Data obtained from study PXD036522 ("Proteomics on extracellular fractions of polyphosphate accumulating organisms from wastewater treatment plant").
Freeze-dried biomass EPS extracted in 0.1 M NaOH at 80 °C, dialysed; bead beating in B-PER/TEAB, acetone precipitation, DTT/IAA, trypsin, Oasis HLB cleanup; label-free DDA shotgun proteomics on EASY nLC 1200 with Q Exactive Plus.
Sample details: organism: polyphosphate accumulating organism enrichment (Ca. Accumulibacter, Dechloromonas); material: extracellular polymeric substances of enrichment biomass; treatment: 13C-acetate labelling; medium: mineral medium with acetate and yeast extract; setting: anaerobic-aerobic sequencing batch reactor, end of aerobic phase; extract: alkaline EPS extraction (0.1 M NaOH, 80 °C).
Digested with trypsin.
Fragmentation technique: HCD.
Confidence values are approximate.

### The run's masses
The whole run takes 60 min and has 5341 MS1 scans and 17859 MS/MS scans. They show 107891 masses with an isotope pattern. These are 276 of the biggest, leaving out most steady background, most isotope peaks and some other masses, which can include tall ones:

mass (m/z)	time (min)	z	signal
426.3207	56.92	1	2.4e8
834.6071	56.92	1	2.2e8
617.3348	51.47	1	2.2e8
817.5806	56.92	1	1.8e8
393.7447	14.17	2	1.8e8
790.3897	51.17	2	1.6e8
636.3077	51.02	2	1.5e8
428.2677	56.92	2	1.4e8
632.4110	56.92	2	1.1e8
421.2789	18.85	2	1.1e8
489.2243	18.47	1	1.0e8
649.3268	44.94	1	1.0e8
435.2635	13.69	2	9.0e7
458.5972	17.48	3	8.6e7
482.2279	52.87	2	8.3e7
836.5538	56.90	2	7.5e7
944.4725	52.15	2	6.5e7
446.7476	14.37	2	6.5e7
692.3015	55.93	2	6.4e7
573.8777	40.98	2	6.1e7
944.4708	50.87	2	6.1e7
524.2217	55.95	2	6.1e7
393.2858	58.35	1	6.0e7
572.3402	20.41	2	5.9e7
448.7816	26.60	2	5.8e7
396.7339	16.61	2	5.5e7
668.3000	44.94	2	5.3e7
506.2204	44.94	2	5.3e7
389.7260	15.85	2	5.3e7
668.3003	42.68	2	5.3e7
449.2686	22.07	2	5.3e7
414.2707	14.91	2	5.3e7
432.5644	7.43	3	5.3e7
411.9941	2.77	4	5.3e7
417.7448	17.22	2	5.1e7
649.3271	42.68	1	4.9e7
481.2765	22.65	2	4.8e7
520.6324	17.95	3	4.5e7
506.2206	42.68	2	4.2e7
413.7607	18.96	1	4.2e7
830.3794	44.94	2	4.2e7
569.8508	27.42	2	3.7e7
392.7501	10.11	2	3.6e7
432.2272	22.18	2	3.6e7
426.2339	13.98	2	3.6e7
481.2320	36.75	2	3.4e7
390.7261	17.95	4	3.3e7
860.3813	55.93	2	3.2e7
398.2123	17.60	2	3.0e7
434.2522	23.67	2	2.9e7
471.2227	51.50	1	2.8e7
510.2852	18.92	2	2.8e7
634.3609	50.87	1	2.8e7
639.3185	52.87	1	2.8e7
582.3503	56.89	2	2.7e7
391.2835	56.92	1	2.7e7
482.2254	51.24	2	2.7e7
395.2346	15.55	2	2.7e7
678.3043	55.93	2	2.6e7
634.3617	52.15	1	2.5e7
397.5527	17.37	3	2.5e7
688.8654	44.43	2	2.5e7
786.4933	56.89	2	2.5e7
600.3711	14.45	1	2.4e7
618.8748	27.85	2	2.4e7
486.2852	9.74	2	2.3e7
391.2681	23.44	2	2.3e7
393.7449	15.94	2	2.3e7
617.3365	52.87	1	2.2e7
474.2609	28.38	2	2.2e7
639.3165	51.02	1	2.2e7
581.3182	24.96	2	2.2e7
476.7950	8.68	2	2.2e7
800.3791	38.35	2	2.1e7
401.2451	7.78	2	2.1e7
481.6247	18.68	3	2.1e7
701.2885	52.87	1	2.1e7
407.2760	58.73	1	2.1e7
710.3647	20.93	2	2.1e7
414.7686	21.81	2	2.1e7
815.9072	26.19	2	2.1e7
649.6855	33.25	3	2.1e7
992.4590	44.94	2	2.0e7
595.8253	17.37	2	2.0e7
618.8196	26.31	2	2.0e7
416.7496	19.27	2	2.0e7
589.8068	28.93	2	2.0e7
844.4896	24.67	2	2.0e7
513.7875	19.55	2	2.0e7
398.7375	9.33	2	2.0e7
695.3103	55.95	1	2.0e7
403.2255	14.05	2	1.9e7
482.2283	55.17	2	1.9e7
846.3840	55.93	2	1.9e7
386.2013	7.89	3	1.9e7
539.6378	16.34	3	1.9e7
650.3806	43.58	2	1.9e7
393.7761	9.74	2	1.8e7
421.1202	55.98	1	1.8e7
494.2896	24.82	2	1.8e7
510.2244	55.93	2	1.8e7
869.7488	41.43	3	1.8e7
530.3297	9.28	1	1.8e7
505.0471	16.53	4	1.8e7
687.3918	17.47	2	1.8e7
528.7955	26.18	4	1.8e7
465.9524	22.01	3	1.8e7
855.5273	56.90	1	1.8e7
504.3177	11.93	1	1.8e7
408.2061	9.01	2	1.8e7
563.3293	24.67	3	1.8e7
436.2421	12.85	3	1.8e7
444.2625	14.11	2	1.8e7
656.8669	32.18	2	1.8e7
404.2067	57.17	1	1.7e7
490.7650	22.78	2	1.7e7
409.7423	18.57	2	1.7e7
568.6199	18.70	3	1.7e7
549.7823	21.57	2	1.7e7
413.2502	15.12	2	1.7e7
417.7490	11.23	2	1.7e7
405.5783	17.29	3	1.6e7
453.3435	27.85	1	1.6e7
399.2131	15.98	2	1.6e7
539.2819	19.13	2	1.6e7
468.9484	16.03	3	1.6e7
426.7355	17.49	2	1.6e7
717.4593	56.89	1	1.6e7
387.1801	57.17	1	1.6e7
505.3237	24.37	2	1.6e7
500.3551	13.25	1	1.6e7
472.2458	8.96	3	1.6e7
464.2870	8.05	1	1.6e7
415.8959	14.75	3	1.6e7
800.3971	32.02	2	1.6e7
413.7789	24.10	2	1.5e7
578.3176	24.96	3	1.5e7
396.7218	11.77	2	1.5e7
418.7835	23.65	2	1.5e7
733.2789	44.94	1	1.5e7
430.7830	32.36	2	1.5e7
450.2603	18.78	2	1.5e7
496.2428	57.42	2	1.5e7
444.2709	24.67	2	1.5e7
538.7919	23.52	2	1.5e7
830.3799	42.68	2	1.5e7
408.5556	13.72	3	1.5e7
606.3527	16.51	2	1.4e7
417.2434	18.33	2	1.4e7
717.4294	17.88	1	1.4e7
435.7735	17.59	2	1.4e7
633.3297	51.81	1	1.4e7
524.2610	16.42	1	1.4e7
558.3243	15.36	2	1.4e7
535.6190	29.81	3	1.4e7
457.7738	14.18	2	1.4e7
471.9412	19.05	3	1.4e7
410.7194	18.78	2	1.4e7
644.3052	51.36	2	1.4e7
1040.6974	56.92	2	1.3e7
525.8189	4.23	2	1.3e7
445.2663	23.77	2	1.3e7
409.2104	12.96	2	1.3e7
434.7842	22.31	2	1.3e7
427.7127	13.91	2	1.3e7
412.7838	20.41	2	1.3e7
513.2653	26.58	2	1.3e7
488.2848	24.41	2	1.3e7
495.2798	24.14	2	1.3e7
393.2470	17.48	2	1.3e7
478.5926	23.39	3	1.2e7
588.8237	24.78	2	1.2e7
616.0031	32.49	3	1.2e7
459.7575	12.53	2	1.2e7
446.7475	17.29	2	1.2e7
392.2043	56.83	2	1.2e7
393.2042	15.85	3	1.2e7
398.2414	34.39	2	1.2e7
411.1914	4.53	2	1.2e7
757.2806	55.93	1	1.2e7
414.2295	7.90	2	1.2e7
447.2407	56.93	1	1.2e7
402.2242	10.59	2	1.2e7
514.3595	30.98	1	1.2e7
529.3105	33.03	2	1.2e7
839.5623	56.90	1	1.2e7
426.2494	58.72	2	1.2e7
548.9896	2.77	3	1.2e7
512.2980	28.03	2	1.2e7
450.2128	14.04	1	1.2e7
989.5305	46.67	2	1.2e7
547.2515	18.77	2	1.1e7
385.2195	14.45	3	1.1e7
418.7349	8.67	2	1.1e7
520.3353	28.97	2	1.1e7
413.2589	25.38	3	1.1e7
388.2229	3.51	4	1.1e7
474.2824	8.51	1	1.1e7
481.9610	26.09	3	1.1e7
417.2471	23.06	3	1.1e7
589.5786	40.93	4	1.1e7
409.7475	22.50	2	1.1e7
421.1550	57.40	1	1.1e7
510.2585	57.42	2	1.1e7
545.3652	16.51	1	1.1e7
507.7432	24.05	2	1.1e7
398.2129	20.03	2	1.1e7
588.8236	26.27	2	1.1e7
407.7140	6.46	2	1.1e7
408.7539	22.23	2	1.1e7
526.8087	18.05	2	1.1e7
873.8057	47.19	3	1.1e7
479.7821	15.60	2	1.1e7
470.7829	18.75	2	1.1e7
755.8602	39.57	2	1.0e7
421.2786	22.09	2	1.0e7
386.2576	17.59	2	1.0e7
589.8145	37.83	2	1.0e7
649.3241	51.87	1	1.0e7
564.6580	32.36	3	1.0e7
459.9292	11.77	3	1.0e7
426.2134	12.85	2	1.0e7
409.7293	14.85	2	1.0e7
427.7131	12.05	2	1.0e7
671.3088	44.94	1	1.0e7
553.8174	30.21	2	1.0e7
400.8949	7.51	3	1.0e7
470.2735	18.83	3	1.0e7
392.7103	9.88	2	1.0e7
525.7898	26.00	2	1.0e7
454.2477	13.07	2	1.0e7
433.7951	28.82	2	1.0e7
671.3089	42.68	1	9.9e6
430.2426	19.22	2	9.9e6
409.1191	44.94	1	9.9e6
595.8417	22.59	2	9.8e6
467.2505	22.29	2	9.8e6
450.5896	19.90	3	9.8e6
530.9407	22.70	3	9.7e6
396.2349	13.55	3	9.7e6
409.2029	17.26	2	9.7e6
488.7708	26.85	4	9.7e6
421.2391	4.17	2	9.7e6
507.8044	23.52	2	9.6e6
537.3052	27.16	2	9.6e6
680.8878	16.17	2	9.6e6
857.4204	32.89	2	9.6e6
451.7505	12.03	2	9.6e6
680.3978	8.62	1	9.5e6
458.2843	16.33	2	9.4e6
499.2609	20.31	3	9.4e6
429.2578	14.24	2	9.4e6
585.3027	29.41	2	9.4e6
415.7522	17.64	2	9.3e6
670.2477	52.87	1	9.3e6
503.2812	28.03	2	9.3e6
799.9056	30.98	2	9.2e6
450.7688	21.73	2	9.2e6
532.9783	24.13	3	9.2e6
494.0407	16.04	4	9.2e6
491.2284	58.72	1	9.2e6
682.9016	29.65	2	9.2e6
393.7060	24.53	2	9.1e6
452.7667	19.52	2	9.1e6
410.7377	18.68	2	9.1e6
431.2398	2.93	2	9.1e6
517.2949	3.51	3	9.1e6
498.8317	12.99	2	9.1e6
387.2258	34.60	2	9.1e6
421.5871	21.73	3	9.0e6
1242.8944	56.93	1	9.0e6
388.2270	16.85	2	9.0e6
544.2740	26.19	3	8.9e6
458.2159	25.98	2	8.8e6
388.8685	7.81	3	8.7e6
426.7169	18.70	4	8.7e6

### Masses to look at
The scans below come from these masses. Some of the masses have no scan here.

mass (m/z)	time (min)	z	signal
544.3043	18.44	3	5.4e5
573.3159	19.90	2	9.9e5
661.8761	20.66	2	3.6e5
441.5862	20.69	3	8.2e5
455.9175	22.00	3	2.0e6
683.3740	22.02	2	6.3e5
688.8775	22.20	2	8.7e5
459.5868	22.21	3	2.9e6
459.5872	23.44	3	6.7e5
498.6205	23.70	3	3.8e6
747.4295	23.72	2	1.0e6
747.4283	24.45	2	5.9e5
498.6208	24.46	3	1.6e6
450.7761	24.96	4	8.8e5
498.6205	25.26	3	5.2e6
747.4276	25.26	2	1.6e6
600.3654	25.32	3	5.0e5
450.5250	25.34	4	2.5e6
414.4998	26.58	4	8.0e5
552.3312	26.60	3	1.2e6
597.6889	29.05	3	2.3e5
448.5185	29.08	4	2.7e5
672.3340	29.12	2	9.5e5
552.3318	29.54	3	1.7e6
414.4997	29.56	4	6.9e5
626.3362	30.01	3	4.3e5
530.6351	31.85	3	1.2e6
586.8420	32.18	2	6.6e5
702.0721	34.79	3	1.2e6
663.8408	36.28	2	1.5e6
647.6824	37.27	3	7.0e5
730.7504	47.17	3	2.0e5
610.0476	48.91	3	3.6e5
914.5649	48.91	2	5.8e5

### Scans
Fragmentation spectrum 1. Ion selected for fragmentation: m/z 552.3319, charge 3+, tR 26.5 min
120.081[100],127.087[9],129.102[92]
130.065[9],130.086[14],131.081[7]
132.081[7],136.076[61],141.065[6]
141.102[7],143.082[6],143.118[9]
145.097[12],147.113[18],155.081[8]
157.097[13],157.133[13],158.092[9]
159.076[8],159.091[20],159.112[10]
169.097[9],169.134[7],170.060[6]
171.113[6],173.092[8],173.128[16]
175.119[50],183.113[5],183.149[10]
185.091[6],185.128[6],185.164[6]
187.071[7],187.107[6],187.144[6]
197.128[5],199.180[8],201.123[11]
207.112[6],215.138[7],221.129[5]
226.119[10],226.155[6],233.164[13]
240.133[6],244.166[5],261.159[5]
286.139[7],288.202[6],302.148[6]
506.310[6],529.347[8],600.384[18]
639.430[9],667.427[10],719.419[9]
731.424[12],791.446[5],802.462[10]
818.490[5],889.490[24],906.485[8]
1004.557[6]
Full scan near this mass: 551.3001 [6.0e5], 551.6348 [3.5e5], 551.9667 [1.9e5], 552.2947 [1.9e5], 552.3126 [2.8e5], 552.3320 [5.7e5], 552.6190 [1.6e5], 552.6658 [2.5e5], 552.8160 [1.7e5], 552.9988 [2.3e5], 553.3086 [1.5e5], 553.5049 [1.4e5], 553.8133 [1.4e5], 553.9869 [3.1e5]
Sequence: KRVPSVVSAMAQIIR, secure
Annotated peaks:
  175.119 y1
  288.202 y2
  529.347 y4
  600.384 y5
  731.424 y6
  802.462 y7
  889.490 y8
  667.427 b6
  158.092 y1-NH3
  639.430 a6

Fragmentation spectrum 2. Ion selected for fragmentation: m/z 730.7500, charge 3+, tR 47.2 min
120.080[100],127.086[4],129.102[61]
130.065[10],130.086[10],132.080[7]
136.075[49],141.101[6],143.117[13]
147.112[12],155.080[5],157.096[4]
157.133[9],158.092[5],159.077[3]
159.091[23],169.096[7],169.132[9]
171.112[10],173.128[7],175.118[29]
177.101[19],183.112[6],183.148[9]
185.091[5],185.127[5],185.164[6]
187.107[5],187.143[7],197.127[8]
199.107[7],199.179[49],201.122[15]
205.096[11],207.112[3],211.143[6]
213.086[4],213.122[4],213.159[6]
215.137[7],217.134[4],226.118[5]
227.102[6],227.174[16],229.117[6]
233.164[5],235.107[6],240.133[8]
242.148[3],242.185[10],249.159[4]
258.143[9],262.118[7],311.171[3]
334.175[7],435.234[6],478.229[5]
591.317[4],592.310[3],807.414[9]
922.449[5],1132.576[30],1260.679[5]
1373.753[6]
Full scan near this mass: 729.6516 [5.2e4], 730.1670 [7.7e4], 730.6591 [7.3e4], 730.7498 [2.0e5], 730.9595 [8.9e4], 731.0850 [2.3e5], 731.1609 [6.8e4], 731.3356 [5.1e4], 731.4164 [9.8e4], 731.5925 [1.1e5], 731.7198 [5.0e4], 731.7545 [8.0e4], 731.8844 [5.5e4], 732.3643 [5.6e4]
Sequence: ILSGLYGILKPLDLMQPYR, probable
Annotated peaks:
  175.118 y1
  435.234 y3
  807.414 y6
  922.449 y7
  1132.576 y9
  1260.679 y10
  1373.753 y11
  227.174 b2
  158.092 y1-NH3
  199.179 a2
  240.133 int. LSG-H2O
  258.143 int. LSG
  334.175 int. GLY
  136.075 Imm-Y

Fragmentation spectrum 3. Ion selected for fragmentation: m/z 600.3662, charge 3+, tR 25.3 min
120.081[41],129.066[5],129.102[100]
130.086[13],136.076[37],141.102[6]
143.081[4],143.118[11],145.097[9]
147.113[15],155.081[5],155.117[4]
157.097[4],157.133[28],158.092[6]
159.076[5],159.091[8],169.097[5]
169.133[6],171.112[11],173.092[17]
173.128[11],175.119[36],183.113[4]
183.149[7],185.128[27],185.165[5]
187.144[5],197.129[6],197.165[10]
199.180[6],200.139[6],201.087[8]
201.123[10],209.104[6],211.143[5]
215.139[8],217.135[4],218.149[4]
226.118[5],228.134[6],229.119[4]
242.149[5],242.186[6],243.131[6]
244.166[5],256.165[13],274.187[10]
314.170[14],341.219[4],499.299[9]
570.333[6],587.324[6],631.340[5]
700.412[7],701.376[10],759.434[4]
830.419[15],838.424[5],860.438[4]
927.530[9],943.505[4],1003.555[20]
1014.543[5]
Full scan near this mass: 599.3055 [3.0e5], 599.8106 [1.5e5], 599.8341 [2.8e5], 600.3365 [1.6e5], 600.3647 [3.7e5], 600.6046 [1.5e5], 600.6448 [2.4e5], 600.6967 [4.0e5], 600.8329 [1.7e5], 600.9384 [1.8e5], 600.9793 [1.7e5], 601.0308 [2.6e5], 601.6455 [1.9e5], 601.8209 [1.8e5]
Sequence: KIEAIIKPFKLDEVR, probable
Annotated peaks:
  175.119 y1
  274.187 y2
  631.340 y5
  759.434 y6
  1003.555 y8
  242.186 b2
  158.092 y1-NH3
  120.081 Imm-F

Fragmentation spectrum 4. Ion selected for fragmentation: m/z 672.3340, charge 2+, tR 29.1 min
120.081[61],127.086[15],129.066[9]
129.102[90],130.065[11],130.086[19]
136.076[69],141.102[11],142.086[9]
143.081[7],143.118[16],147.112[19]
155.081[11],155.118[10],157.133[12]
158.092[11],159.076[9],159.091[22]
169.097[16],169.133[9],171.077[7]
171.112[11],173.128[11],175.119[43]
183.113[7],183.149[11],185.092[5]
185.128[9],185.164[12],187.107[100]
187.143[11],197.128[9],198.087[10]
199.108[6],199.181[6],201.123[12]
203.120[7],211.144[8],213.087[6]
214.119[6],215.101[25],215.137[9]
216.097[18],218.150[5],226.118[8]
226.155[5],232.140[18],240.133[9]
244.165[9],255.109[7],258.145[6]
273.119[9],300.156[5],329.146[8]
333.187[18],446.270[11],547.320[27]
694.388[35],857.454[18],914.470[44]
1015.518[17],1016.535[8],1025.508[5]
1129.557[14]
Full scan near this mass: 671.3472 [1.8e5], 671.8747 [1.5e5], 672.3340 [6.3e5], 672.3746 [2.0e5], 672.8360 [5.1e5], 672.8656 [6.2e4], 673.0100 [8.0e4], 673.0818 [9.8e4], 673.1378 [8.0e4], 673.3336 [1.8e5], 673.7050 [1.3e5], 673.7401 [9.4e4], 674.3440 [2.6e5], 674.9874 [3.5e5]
Sequence: DVNTGYFTITGR, secure
Annotated peaks:
  175.119 y1
  232.140 y2
  333.187 y3
  446.270 y4
  547.320 y5
  694.388 y6
  857.454 y7
  914.470 y8
  1015.518 y9
  1129.557 y10
  215.101 b2
  329.146 b3
  158.092 y1-NH3
  187.107 a2
  159.076 int. TG
  187.143 int. TI-CO
  197.128 int. TI-H2O
  198.087 int. NT-H2O
  214.119 int. VN
  215.137 int. TI
  216.097 int. NT
  255.109 int. NTG-H2O
  273.119 int. NTG
  120.081 Imm-F
  136.076 Imm-Y

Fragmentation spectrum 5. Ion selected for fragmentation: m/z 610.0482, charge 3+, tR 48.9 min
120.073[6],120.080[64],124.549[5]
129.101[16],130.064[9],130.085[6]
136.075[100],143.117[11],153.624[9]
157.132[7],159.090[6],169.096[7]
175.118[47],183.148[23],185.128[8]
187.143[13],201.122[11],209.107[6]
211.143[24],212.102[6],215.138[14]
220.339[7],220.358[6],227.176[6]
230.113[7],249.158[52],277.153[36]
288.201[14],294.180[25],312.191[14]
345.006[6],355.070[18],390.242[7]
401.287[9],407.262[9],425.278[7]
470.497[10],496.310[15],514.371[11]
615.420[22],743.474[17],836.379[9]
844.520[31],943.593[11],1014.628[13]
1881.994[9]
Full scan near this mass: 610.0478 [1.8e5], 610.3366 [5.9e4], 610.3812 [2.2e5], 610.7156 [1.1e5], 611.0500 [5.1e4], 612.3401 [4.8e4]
Sequence: LYLPLTLAVTQTLLIR, uncertain or IYLPLTLAVTQTLLIR, uncertain
Annotated peaks, assuming the first:
  175.118 y1
  288.201 y2
  401.287 y3
  514.371 y4
  615.420 y5
  743.474 y6
  844.520 y7
  943.593 y8
  1014.628 y9
  277.153 b2
  390.242 b3
  249.158 a2
  157.132 int. LA-CO
  183.148 int. LP-CO
  185.128 int. LA
  187.143 int. LT-CO
  201.122 int. VT
  211.143 int. LP
  212.102 int. TQ-H2O
  215.138 int. LT
  227.176 int. LL
  230.113 int. TQ
  294.180 int. PLT-H2O
  312.191 int. PLT
  425.278 int. LPLT
  496.310 int. PLTLA
  136.075 Imm-Y

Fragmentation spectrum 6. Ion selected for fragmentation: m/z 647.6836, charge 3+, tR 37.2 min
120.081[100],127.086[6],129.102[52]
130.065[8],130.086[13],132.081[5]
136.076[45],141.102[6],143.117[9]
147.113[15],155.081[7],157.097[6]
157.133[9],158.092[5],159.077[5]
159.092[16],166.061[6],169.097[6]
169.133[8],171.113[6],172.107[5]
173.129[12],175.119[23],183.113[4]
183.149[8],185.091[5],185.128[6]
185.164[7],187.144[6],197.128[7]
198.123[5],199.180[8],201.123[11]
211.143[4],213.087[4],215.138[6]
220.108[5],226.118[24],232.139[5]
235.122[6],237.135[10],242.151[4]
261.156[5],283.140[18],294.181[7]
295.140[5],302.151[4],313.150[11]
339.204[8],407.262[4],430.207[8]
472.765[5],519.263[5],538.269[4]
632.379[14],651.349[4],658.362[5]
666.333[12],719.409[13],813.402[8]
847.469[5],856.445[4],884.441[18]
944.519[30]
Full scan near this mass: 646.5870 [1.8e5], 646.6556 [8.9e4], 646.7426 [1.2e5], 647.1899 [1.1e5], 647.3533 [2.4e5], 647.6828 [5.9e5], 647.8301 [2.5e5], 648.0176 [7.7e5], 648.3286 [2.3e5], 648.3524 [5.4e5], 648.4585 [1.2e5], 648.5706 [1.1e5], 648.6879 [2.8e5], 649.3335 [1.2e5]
Sequence: VHPGQFFALPQSPQLFK, secure
Annotated peaks:
  147.113 y1
  294.181 y2
  407.262 y3
  632.379 y5
  719.409 y6
  847.469 y7
  944.519 y8
  472.765 y8++
  237.135 b2
  519.263 b5
  666.333 b6
  813.402 b7
  884.441 b8
  129.102 y1-H2O
  130.086 y1-NH3
  856.445 a8
  283.140 int. PGQ
  295.140 int. PQS-H2O
  313.150 int. PQS
  339.204 int. LPQ
  430.207 int. PGQF
  651.349 int. PQSPQL
  120.081 Imm-F

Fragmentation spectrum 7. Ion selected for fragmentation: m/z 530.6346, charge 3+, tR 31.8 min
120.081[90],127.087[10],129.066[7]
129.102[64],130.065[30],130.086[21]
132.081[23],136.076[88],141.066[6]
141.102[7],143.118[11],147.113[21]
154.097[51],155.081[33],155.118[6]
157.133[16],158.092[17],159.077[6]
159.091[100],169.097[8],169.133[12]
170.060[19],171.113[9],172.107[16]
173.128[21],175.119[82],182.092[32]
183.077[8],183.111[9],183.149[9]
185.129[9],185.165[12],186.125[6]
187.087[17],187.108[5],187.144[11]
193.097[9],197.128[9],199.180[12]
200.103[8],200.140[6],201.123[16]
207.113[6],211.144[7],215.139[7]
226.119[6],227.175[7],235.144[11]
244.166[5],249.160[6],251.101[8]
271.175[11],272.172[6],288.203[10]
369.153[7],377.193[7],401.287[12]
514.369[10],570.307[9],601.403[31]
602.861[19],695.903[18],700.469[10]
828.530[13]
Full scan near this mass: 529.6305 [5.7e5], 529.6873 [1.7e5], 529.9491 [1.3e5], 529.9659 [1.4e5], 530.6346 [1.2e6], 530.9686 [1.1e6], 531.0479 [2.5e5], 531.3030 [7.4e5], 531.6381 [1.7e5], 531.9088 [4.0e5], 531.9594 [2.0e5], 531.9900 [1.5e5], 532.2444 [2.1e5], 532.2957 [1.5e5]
Sequence: QAWGYRQVSLLLR, secure
Annotated peaks:
  175.119 y1
  288.203 y2
  401.287 y3
  514.369 y4
  601.403 y5
  700.469 y6
  828.530 y7
  602.861 y10++
  695.903 y11++
  200.103 b2
  158.092 y1-NH3
  271.175 y2-NH3
  182.092 b2-H2O
  183.077 b2-NH3
  369.153 b3-NH3
  172.107 a2
  169.097 int. VS-H2O
  173.128 int. SL-CO
  183.111 int. SL-H2O
  187.108 int. VS
  199.180 int. LL-CO
  201.123 int. SL
  227.175 int. LL
  377.193 int. GYR
  136.076 Imm-Y
  159.091 Imm-W

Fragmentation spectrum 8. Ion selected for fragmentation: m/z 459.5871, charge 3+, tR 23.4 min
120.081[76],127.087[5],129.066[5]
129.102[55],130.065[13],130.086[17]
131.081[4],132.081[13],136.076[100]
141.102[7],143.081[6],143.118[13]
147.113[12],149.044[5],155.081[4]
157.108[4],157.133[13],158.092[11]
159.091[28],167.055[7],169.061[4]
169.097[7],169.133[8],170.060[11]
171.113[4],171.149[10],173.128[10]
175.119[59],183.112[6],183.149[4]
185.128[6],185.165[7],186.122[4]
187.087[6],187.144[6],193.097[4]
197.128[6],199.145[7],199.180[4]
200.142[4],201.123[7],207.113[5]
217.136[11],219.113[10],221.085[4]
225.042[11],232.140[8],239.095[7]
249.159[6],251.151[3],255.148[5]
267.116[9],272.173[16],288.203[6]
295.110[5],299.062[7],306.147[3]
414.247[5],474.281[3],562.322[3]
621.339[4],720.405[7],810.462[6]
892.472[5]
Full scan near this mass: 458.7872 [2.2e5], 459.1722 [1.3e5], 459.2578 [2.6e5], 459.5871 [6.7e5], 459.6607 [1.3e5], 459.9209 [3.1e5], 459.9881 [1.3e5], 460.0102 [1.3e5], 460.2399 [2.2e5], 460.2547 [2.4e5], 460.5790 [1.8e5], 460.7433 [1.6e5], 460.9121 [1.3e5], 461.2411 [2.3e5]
Sequence: AAYMLPALRSGAR, probable
Annotated peaks:
  175.119 y1
  414.247 y8++
  143.081 b2
  306.147 b3
  157.108 y1-H2O
  158.092 y1-NH3
  810.462 y8-NH3
  136.076 Imm-Y

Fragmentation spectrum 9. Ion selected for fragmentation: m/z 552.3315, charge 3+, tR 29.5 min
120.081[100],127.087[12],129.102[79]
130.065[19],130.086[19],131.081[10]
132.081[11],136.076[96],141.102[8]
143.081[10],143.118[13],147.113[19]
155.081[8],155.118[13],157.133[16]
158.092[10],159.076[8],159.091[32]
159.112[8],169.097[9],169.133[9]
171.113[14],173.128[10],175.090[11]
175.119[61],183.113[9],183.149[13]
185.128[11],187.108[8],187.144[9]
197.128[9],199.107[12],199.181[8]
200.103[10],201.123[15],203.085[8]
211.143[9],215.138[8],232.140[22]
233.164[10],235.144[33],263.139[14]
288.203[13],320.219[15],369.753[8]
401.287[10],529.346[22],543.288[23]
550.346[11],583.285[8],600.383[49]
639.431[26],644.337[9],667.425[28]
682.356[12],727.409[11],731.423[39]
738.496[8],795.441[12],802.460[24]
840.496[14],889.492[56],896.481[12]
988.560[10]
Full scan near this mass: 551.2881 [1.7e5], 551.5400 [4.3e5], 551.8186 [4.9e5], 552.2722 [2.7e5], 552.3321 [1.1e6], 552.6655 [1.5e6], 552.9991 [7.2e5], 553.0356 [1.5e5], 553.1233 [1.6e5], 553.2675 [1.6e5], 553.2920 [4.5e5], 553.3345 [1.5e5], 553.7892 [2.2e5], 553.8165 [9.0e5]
The same precursor as scan 1, but 3 min later. Recurring here: that scan's b6, y1, y2, y4, y5, y6, y7 and y8.
Sequence: KRVPSVVSAMAQIIR, secure
Annotated peaks:
  175.119 y1
  288.203 y2
  401.287 y3
  529.346 y4
  600.383 y5
  731.423 y6
  802.460 y7
  889.492 y8
  988.560 y9
  667.425 b6
  158.092 y1-NH3
  550.346 b5-H2O
  639.431 a6

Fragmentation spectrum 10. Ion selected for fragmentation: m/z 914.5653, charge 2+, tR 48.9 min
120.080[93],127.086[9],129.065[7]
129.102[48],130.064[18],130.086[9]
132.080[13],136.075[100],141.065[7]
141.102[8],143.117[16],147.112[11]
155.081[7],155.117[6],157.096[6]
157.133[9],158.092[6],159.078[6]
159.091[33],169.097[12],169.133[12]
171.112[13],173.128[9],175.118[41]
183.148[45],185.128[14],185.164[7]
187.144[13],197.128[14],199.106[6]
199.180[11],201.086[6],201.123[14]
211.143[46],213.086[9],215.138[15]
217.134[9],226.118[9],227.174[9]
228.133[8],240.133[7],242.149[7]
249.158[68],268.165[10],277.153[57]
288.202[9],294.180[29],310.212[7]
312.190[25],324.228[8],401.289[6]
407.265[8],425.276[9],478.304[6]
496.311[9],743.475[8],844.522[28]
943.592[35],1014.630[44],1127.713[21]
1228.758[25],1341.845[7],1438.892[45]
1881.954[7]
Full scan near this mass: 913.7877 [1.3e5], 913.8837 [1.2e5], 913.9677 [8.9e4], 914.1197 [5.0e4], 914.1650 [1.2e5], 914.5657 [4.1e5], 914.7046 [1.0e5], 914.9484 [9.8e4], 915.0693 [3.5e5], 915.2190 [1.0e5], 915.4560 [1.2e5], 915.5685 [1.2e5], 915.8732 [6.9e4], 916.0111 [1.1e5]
Sequence: LYLPLTLAVTQTLLIR, uncertain or IYLPLTLAVTQTLLIR, uncertain
Annotated peaks, assuming the first:
  175.118 y1
  288.202 y2
  401.289 y3
  743.475 y6
  844.522 y7
  943.592 y8
  1014.630 y9
  1127.713 y10
  1228.758 y11
  1341.845 y12
  1438.892 y13
  277.153 b2
  158.092 y1-NH3
  249.158 a2
  143.117 int. AV-CO
  157.133 int. LA-CO
  171.112 int. AV
  173.128 int. VT-CO
  183.148 int. LP-CO
  185.128 int. LA
  187.144 int. LT-CO
  197.128 int. LT-H2O
  199.180 int. LL-CO
  201.123 int. VT
  211.143 int. LP
  215.138 int. LT
  227.174 int. LL
  294.180 int. PLT-H2O
  312.190 int. PLT
  324.228 int. LPL
  425.276 int. LPLT
  496.311 int. PLTLA
  136.075 Imm-Y

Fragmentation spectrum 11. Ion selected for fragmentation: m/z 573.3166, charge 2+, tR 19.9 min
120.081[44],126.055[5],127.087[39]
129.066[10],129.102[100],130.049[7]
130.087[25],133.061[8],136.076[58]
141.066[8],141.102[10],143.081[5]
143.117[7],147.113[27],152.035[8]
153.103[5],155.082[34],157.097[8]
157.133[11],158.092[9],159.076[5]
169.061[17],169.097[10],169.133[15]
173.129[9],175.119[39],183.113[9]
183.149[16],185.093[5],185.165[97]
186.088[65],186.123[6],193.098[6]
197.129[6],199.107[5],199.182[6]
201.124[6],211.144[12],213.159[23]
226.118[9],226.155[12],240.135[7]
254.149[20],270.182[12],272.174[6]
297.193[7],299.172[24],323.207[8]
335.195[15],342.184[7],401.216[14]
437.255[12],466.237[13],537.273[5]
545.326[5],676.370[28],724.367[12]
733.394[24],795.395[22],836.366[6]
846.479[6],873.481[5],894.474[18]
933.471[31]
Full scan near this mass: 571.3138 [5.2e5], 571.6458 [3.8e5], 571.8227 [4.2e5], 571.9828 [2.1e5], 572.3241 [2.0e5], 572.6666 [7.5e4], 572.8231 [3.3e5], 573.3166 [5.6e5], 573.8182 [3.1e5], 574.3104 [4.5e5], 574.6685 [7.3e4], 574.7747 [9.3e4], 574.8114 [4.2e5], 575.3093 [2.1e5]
Sequence: LVGAEPLMSTK, probable
Annotated peaks:
  147.113 y1
  335.195 y3
  466.237 y4
  676.370 y6
  933.471 y9
  213.159 b2
  270.182 b3
  129.102 y1-H2O
  130.087 y1-NH3
  323.207 b4-H2O
  185.165 a2
  342.184 int. PLM

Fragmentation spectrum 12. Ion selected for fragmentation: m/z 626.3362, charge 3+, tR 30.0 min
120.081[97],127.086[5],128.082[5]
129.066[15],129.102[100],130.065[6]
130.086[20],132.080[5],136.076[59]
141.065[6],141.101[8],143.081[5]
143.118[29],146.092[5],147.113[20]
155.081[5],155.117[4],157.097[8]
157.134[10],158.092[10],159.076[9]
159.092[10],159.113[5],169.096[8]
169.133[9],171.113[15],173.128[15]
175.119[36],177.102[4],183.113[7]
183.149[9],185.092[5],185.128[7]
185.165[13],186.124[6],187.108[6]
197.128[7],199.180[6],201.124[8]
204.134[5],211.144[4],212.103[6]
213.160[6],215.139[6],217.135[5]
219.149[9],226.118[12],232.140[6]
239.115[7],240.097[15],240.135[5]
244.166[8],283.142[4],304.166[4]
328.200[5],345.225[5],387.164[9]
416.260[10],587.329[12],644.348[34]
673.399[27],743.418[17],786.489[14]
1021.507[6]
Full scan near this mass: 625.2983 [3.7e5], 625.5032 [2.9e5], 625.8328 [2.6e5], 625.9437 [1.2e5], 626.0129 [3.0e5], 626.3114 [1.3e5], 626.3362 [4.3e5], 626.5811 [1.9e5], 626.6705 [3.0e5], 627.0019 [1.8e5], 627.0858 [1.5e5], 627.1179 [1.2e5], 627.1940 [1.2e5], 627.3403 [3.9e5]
Sequence: METFKADVVIVGGGGAGLR, probable
Annotated peaks:
  175.119 y1
  345.225 y3
  416.260 y4
  587.329 y7
  644.348 y8
  743.418 y9
  1021.507 b9
  158.092 y1-NH3
  328.200 y3-NH3
  120.081 Imm-F

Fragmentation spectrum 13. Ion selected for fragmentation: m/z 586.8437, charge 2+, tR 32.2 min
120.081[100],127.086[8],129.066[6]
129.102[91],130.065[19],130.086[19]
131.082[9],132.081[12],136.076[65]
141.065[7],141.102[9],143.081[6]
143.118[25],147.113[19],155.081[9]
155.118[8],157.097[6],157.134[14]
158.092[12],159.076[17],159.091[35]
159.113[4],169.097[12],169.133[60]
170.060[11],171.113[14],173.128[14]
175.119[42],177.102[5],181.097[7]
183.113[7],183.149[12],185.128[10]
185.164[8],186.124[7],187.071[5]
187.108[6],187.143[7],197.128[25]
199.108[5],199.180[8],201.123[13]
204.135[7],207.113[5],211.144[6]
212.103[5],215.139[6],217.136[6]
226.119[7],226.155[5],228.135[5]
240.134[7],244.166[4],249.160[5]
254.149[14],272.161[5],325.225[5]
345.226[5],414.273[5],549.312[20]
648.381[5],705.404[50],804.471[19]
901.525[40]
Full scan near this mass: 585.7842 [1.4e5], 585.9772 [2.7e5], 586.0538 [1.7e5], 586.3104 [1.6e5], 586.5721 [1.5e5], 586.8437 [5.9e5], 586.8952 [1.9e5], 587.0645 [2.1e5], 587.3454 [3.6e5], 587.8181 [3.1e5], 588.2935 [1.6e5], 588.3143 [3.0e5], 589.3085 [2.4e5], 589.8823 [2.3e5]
Sequence: TGLPVGVGFGIR, secure
Annotated peaks:
  175.119 y1
  345.226 y3
  549.312 y5
  648.381 y6
  705.404 y7
  804.471 y8
  901.525 y9
  159.076 b2
  272.161 b3
  158.092 y1-NH3
  141.065 b2-H2O
  254.149 b3-H2O
  131.082 a2
  244.166 a3
  120.081 Imm-F

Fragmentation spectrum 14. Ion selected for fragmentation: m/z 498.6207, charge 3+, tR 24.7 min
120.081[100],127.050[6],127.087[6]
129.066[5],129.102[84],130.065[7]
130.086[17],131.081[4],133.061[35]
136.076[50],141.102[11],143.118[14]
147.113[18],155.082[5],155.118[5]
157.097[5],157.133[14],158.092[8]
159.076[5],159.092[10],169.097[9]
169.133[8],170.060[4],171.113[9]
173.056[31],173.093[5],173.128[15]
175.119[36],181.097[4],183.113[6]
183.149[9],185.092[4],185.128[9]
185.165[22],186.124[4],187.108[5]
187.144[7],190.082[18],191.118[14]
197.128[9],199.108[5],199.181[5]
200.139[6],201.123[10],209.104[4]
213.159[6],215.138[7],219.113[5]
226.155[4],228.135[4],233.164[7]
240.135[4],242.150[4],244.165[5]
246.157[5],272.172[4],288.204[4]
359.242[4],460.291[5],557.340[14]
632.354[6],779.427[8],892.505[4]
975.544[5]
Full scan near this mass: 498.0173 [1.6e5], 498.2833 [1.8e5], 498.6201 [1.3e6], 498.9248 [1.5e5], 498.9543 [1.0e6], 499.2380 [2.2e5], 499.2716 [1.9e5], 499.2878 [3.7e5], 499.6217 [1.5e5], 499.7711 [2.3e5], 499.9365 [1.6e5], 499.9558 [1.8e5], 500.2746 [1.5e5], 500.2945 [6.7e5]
Sequence: KVNIFYTAPTAIR, secure
Annotated peaks:
  175.119 y1
  288.204 y2
  359.242 y3
  460.291 y4
  557.340 y5
  892.505 y8
  158.092 y1-NH3
  120.081 Imm-F
  136.076 Imm-Y

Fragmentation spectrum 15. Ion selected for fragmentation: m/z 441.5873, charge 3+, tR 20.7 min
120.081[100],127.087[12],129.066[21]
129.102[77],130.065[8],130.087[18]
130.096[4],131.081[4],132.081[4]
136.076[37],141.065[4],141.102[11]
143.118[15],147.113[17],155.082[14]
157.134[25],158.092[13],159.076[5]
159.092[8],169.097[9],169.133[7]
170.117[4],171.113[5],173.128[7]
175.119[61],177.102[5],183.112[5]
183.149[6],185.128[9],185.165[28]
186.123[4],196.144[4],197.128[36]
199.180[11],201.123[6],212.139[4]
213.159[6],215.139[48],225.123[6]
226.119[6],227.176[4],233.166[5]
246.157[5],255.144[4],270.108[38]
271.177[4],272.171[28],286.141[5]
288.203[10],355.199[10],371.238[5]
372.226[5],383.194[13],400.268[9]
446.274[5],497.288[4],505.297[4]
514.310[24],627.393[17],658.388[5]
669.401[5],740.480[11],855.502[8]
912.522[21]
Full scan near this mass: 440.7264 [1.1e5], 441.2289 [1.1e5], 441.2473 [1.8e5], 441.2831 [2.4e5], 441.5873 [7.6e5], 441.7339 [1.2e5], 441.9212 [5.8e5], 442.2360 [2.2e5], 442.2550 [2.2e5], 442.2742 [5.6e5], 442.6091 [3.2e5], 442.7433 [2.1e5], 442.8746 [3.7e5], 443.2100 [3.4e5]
Sequence: EIAPGDLLNKPR, secure
Annotated peaks:
  175.119 y1
  272.171 y2
  400.268 y3
  514.310 y4
  627.393 y5
  740.480 y6
  855.502 y7
  912.522 y8
  505.297 y9++
  158.092 y1-NH3
  255.144 y2-NH3
  497.288 y4-NH3
  225.123 b2-H2O
  215.139 a2
  226.119 int. APG
  270.108 int. PGD
  286.141 int. GDL
  383.194 int. PGDL

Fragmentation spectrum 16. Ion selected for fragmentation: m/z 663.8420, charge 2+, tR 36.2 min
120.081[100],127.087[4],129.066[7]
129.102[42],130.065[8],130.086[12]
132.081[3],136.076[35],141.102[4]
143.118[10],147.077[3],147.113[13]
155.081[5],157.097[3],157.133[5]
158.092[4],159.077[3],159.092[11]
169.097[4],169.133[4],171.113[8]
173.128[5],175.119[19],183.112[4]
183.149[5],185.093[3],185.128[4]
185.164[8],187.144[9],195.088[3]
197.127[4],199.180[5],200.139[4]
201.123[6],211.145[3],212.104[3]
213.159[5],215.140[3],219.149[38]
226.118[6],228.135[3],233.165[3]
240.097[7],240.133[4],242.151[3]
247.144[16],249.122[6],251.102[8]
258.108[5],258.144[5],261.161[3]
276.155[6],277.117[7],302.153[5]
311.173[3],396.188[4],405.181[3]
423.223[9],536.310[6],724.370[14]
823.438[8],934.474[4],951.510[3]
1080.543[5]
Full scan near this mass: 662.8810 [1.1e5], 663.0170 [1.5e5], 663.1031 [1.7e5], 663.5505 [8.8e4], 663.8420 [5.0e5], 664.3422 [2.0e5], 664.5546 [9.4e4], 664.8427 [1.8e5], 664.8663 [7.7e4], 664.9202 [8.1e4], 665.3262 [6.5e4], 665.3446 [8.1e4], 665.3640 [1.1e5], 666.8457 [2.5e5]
Sequence: VFEQVGMLFEK, secure
Annotated peaks:
  147.113 y1
  276.155 y2
  423.223 y3
  536.310 y4
  724.370 y6
  823.438 y7
  1080.543 y9
  247.144 b2
  129.102 y1-H2O
  130.086 y1-NH3
  258.144 y2-H2O
  934.474 y8-NH3
  219.149 a2
  157.097 int. VG
  200.139 int. QV-CO
  228.135 int. QV
  233.165 int. LF-CO
  240.097 int. EQ-H2O
  249.122 int. FE-CO
  258.108 int. EQ
  261.161 int. LF
  277.117 int. FE
  302.153 int. GML
  120.081 Imm-F

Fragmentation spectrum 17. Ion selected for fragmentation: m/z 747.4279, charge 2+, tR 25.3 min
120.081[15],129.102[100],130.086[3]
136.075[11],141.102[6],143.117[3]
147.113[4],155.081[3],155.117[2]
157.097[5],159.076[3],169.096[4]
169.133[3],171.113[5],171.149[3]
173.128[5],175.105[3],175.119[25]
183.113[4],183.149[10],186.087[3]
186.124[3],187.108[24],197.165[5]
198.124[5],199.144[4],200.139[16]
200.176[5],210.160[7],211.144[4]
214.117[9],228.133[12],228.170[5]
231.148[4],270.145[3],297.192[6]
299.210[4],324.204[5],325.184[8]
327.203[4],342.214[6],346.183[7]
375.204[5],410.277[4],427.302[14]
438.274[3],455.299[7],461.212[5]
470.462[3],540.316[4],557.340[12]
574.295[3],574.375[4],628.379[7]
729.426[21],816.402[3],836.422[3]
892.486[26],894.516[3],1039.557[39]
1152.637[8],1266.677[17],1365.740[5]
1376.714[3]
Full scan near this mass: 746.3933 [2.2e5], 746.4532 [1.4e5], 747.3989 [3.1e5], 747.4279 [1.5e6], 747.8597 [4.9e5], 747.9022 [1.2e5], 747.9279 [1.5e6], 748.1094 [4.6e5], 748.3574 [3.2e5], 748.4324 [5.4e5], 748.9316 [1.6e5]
The same neutral mass as scan 14, at another charge. Shared peaks include that scan's y1, y5 and y8.
Sequence: KVNIFYTAPTAIR, secure
Annotated peaks:
  175.119 y1
  557.340 y5
  628.379 y6
  729.426 y7
  892.486 y8
  1039.557 y9
  1152.637 y10
  1266.677 y11
  1365.740 y12
  228.170 b2
  342.214 b3
  455.299 b4
  540.316 y5-NH3
  210.160 b2-H2O
  211.144 b2-NH3
  324.204 b3-H2O
  325.184 b3-NH3
  438.274 b4-NH3
  200.176 a2
  427.302 a4
  141.102 int. AP-CO
  169.096 int. AP
  186.124 int. VN-CO
  200.139 int. NI-CO
  214.117 int. VN
  228.133 int. NI
  270.145 int. TAP
  327.203 int. VNI
  375.204 int. NIF
  120.081 Imm-F
  136.075 Imm-Y

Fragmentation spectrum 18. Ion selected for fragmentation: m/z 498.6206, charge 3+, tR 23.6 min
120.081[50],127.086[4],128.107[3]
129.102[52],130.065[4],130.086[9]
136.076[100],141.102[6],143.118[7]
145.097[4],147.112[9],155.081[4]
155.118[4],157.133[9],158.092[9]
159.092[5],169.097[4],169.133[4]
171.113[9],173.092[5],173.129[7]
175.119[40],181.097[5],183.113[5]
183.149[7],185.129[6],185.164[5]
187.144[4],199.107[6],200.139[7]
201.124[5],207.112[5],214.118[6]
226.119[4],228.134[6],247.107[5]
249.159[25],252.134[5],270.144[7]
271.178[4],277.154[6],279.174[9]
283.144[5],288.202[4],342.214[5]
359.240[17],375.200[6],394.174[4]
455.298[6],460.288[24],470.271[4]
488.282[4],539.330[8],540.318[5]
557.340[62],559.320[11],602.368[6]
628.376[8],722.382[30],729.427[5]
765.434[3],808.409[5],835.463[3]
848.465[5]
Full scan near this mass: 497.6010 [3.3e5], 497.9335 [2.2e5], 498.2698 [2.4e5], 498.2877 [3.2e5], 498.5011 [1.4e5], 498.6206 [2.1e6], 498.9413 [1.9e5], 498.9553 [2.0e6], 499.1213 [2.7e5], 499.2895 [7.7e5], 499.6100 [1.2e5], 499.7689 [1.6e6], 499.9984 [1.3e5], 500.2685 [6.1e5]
Same precursor as scan 14. The peaks in common include that scan's y1, y2, y3, y4 and y5.
Sequence: KVNIFYTAPTAIR, secure
Annotated peaks:
  175.119 y1
  288.202 y2
  359.240 y3
  460.288 y4
  557.340 y5
  279.174 y5++
  628.376 y6
  729.427 y7
  342.214 b3
  455.298 b4
  602.368 b5
  765.434 b6
  158.092 y1-NH3
  271.178 y2-NH3
  539.330 y5-H2O
  540.318 y5-NH3
  848.465 b7-H2O
  141.102 int. AP-CO
  145.097 int. TA-CO
  155.081 int. TA-H2O
  157.133 int. AI-CO
  169.097 int. AP
  171.113 int. PT-CO
  173.092 int. TA
  181.097 int. PT-H2O
  185.129 int. AI
  199.107 int. PT
  200.139 int. NI-CO
  214.118 int. VN
  228.134 int. NI
  252.134 int. TAP-H2O
  270.144 int. TAP
  375.200 int. NIF
  120.081 Imm-F
  136.076 Imm-Y

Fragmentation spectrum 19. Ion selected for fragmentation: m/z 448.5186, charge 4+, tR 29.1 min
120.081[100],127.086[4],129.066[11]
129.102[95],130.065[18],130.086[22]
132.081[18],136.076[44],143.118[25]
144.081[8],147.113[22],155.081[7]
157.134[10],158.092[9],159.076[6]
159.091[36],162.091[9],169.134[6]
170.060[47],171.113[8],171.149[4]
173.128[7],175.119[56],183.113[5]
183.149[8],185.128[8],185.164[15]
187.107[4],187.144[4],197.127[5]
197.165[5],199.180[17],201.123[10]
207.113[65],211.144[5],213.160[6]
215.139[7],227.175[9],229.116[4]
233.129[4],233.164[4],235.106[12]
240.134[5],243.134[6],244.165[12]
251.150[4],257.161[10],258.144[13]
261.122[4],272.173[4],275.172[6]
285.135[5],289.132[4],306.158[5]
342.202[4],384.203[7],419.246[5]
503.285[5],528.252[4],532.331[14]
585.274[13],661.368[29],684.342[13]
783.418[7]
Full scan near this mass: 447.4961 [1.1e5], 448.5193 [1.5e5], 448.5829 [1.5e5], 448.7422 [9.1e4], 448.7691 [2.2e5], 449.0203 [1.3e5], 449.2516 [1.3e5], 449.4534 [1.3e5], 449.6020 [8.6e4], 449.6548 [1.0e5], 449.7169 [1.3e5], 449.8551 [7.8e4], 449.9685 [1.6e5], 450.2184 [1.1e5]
Sequence: AGAIKLEVILVVGHTDR, probable
Annotated peaks:
  175.119 y1
  528.252 y4
  585.274 y5
  684.342 y6
  783.418 y7
  129.066 b2
  158.092 y1-NH3

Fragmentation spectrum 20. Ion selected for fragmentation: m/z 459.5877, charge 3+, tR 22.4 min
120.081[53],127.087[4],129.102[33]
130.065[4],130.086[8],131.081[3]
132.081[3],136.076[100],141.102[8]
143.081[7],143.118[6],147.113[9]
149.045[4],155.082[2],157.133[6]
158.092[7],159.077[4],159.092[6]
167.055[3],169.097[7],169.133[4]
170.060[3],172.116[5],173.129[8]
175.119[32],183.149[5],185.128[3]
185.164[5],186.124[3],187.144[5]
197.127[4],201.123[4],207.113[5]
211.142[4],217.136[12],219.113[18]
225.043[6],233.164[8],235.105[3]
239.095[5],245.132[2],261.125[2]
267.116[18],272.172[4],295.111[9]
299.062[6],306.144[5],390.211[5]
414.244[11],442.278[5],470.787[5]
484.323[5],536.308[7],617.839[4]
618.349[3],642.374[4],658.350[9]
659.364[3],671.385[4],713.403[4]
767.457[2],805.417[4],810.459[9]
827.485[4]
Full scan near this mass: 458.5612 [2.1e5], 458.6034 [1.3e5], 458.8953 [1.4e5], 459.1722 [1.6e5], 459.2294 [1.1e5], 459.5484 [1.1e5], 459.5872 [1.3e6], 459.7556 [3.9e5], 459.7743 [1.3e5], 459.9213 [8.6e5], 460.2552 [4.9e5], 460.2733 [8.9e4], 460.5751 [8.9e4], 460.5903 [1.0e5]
The same precursor as scan 8. Recurring here: that scan's b2, b3, y1 and y8++.
Sequence: AAYMLPALRSGAR, secure
Annotated peaks:
  175.119 y1
  390.211 y4
  827.485 y8
  414.244 y8++
  470.787 y9++
  536.308 y10++
  617.839 y11++
  143.081 b2
  306.144 b3
  158.092 y1-NH3
  642.374 y6-NH3
  713.403 y7-NH3
  810.459 y8-NH3
  136.076 Imm-Y

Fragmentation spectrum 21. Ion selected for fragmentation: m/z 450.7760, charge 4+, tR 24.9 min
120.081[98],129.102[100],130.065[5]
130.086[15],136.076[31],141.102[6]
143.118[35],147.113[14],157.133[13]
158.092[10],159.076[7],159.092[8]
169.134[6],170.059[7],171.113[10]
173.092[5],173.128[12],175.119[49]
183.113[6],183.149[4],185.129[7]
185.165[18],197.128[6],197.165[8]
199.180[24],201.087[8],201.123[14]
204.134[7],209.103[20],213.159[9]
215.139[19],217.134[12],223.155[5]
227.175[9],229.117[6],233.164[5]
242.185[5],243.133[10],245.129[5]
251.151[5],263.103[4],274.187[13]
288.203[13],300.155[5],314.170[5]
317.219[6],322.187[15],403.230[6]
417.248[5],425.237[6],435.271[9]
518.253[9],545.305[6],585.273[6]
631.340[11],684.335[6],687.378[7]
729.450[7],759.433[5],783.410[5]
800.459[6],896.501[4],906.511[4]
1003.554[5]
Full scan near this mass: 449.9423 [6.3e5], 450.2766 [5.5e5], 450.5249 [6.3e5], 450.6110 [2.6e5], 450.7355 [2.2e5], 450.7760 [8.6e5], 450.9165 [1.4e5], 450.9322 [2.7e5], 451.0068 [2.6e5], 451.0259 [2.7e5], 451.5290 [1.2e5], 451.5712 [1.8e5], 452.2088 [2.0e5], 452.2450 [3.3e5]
Sequence: KIEAIIKPFKLDEVR picked at isotope +1, secure
Annotated peaks:
  175.119 y1
  274.187 y2
  403.230 y3
  518.253 y4
  631.340 y5
  759.433 y6
  906.511 y7
  1003.554 y8
  242.185 b2
  158.092 y1-NH3
  425.237 b4-NH3
  314.170 int. IEA
  120.081 Imm-F

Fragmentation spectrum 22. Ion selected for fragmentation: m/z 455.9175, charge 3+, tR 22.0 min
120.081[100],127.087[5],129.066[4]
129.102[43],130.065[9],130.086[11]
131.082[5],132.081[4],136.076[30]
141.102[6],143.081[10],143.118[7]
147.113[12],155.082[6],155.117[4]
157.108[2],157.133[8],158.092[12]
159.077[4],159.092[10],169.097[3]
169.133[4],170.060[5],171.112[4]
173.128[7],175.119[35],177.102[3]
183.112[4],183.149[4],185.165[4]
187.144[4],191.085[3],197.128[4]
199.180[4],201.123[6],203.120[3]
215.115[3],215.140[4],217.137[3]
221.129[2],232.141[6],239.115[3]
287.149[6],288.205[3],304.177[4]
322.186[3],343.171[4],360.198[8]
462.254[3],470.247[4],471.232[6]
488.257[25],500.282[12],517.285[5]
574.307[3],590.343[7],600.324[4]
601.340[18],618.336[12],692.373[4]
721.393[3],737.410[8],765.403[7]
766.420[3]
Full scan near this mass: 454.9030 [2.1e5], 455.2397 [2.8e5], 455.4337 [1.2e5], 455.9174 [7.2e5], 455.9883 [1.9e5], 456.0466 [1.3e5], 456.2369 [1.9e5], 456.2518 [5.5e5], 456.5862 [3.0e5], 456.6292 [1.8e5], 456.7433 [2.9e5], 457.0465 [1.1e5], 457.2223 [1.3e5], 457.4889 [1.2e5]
Sequence: FRVNTFIQQGR, secure
Annotated peaks:
  175.119 y1
  232.141 y2
  360.198 y3
  488.257 y4
  601.340 y5
  304.177 b2
  517.285 b4
  618.336 b5
  765.403 b6
  157.108 y1-H2O
  158.092 y1-NH3
  215.115 y2-NH3
  343.171 y3-NH3
  470.247 y4-H2O
  471.232 y4-NH3
  287.149 b2-NH3
  600.324 b5-H2O
  590.343 a5
  737.410 a6
  120.081 Imm-F

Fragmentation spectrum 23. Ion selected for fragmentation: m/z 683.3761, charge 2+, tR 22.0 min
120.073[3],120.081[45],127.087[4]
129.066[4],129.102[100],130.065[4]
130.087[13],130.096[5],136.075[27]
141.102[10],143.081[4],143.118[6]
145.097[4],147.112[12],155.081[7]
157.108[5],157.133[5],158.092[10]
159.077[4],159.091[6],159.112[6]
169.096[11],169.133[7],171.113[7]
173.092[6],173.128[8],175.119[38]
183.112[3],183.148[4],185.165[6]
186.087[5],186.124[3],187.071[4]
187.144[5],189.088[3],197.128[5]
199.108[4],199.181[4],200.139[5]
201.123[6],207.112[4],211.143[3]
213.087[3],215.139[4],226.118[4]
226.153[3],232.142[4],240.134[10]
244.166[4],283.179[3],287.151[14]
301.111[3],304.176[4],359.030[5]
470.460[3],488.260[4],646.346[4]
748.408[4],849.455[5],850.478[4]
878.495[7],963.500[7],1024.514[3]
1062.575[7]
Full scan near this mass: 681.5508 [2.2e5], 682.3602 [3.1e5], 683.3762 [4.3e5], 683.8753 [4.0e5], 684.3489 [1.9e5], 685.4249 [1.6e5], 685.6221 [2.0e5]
Same neutral mass as scan 22, in a different charge state and at about the same time. Shared peaks include that scan's b2, y1, y2 and y4.
Sequence: FRVNTFIQQGR, secure
Annotated peaks:
  175.119 y1
  232.142 y2
  488.260 y4
  748.408 y6
  849.455 y7
  963.500 y8
  1062.575 y9
  304.176 b2
  878.495 b7
  157.108 y1-H2O
  158.092 y1-NH3
  287.151 b2-NH3
  120.081 Imm-F

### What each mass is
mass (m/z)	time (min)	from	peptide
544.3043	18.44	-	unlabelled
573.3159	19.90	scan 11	LVGAEPLMSTK
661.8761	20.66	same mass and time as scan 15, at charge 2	EIAPGDLLNKPR
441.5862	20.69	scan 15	EIAPGDLLNKPR
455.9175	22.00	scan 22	FRVNTFIQQGR
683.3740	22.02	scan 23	FRVNTFIQQGR
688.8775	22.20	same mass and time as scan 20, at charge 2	AAYMLPALRSGAR
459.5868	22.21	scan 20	AAYMLPALRSGAR
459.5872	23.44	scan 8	AAYMLPALRSGAR
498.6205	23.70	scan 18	KVNIFYTAPTAIR
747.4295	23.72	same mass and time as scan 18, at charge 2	KVNIFYTAPTAIR
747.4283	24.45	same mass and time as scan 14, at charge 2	KVNIFYTAPTAIR
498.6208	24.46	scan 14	KVNIFYTAPTAIR
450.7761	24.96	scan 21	KIEAIIKPFKLDEVR picked at isotope +1
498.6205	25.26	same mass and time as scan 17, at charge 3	KVNIFYTAPTAIR
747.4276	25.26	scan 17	KVNIFYTAPTAIR
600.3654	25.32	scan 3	KIEAIIKPFKLDEVR
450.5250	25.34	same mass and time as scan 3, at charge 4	KIEAIIKPFKLDEVR
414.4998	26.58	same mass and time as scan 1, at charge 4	KRVPSVVSAMAQIIR
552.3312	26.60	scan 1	KRVPSVVSAMAQIIR
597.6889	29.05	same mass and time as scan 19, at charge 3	AGAIKLEVILVVGHTDR
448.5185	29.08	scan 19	AGAIKLEVILVVGHTDR
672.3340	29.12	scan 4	DVNTGYFTITGR
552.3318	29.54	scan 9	KRVPSVVSAMAQIIR
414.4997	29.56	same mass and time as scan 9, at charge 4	KRVPSVVSAMAQIIR
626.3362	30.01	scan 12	METFKADVVIVGGGGAGLR
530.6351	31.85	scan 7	QAWGYRQVSLLLR
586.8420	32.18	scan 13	TGLPVGVGFGIR
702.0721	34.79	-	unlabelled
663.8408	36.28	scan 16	VFEQVGMLFEK
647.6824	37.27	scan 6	VHPGQFFALPQSPQLFK
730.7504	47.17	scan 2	ILSGLYGILKPLDLMQPYR
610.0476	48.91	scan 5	LYLPLTLAVTQTLLIR (I or L uncertain)
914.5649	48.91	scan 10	LYLPLTLAVTQTLLIR (I or L uncertain)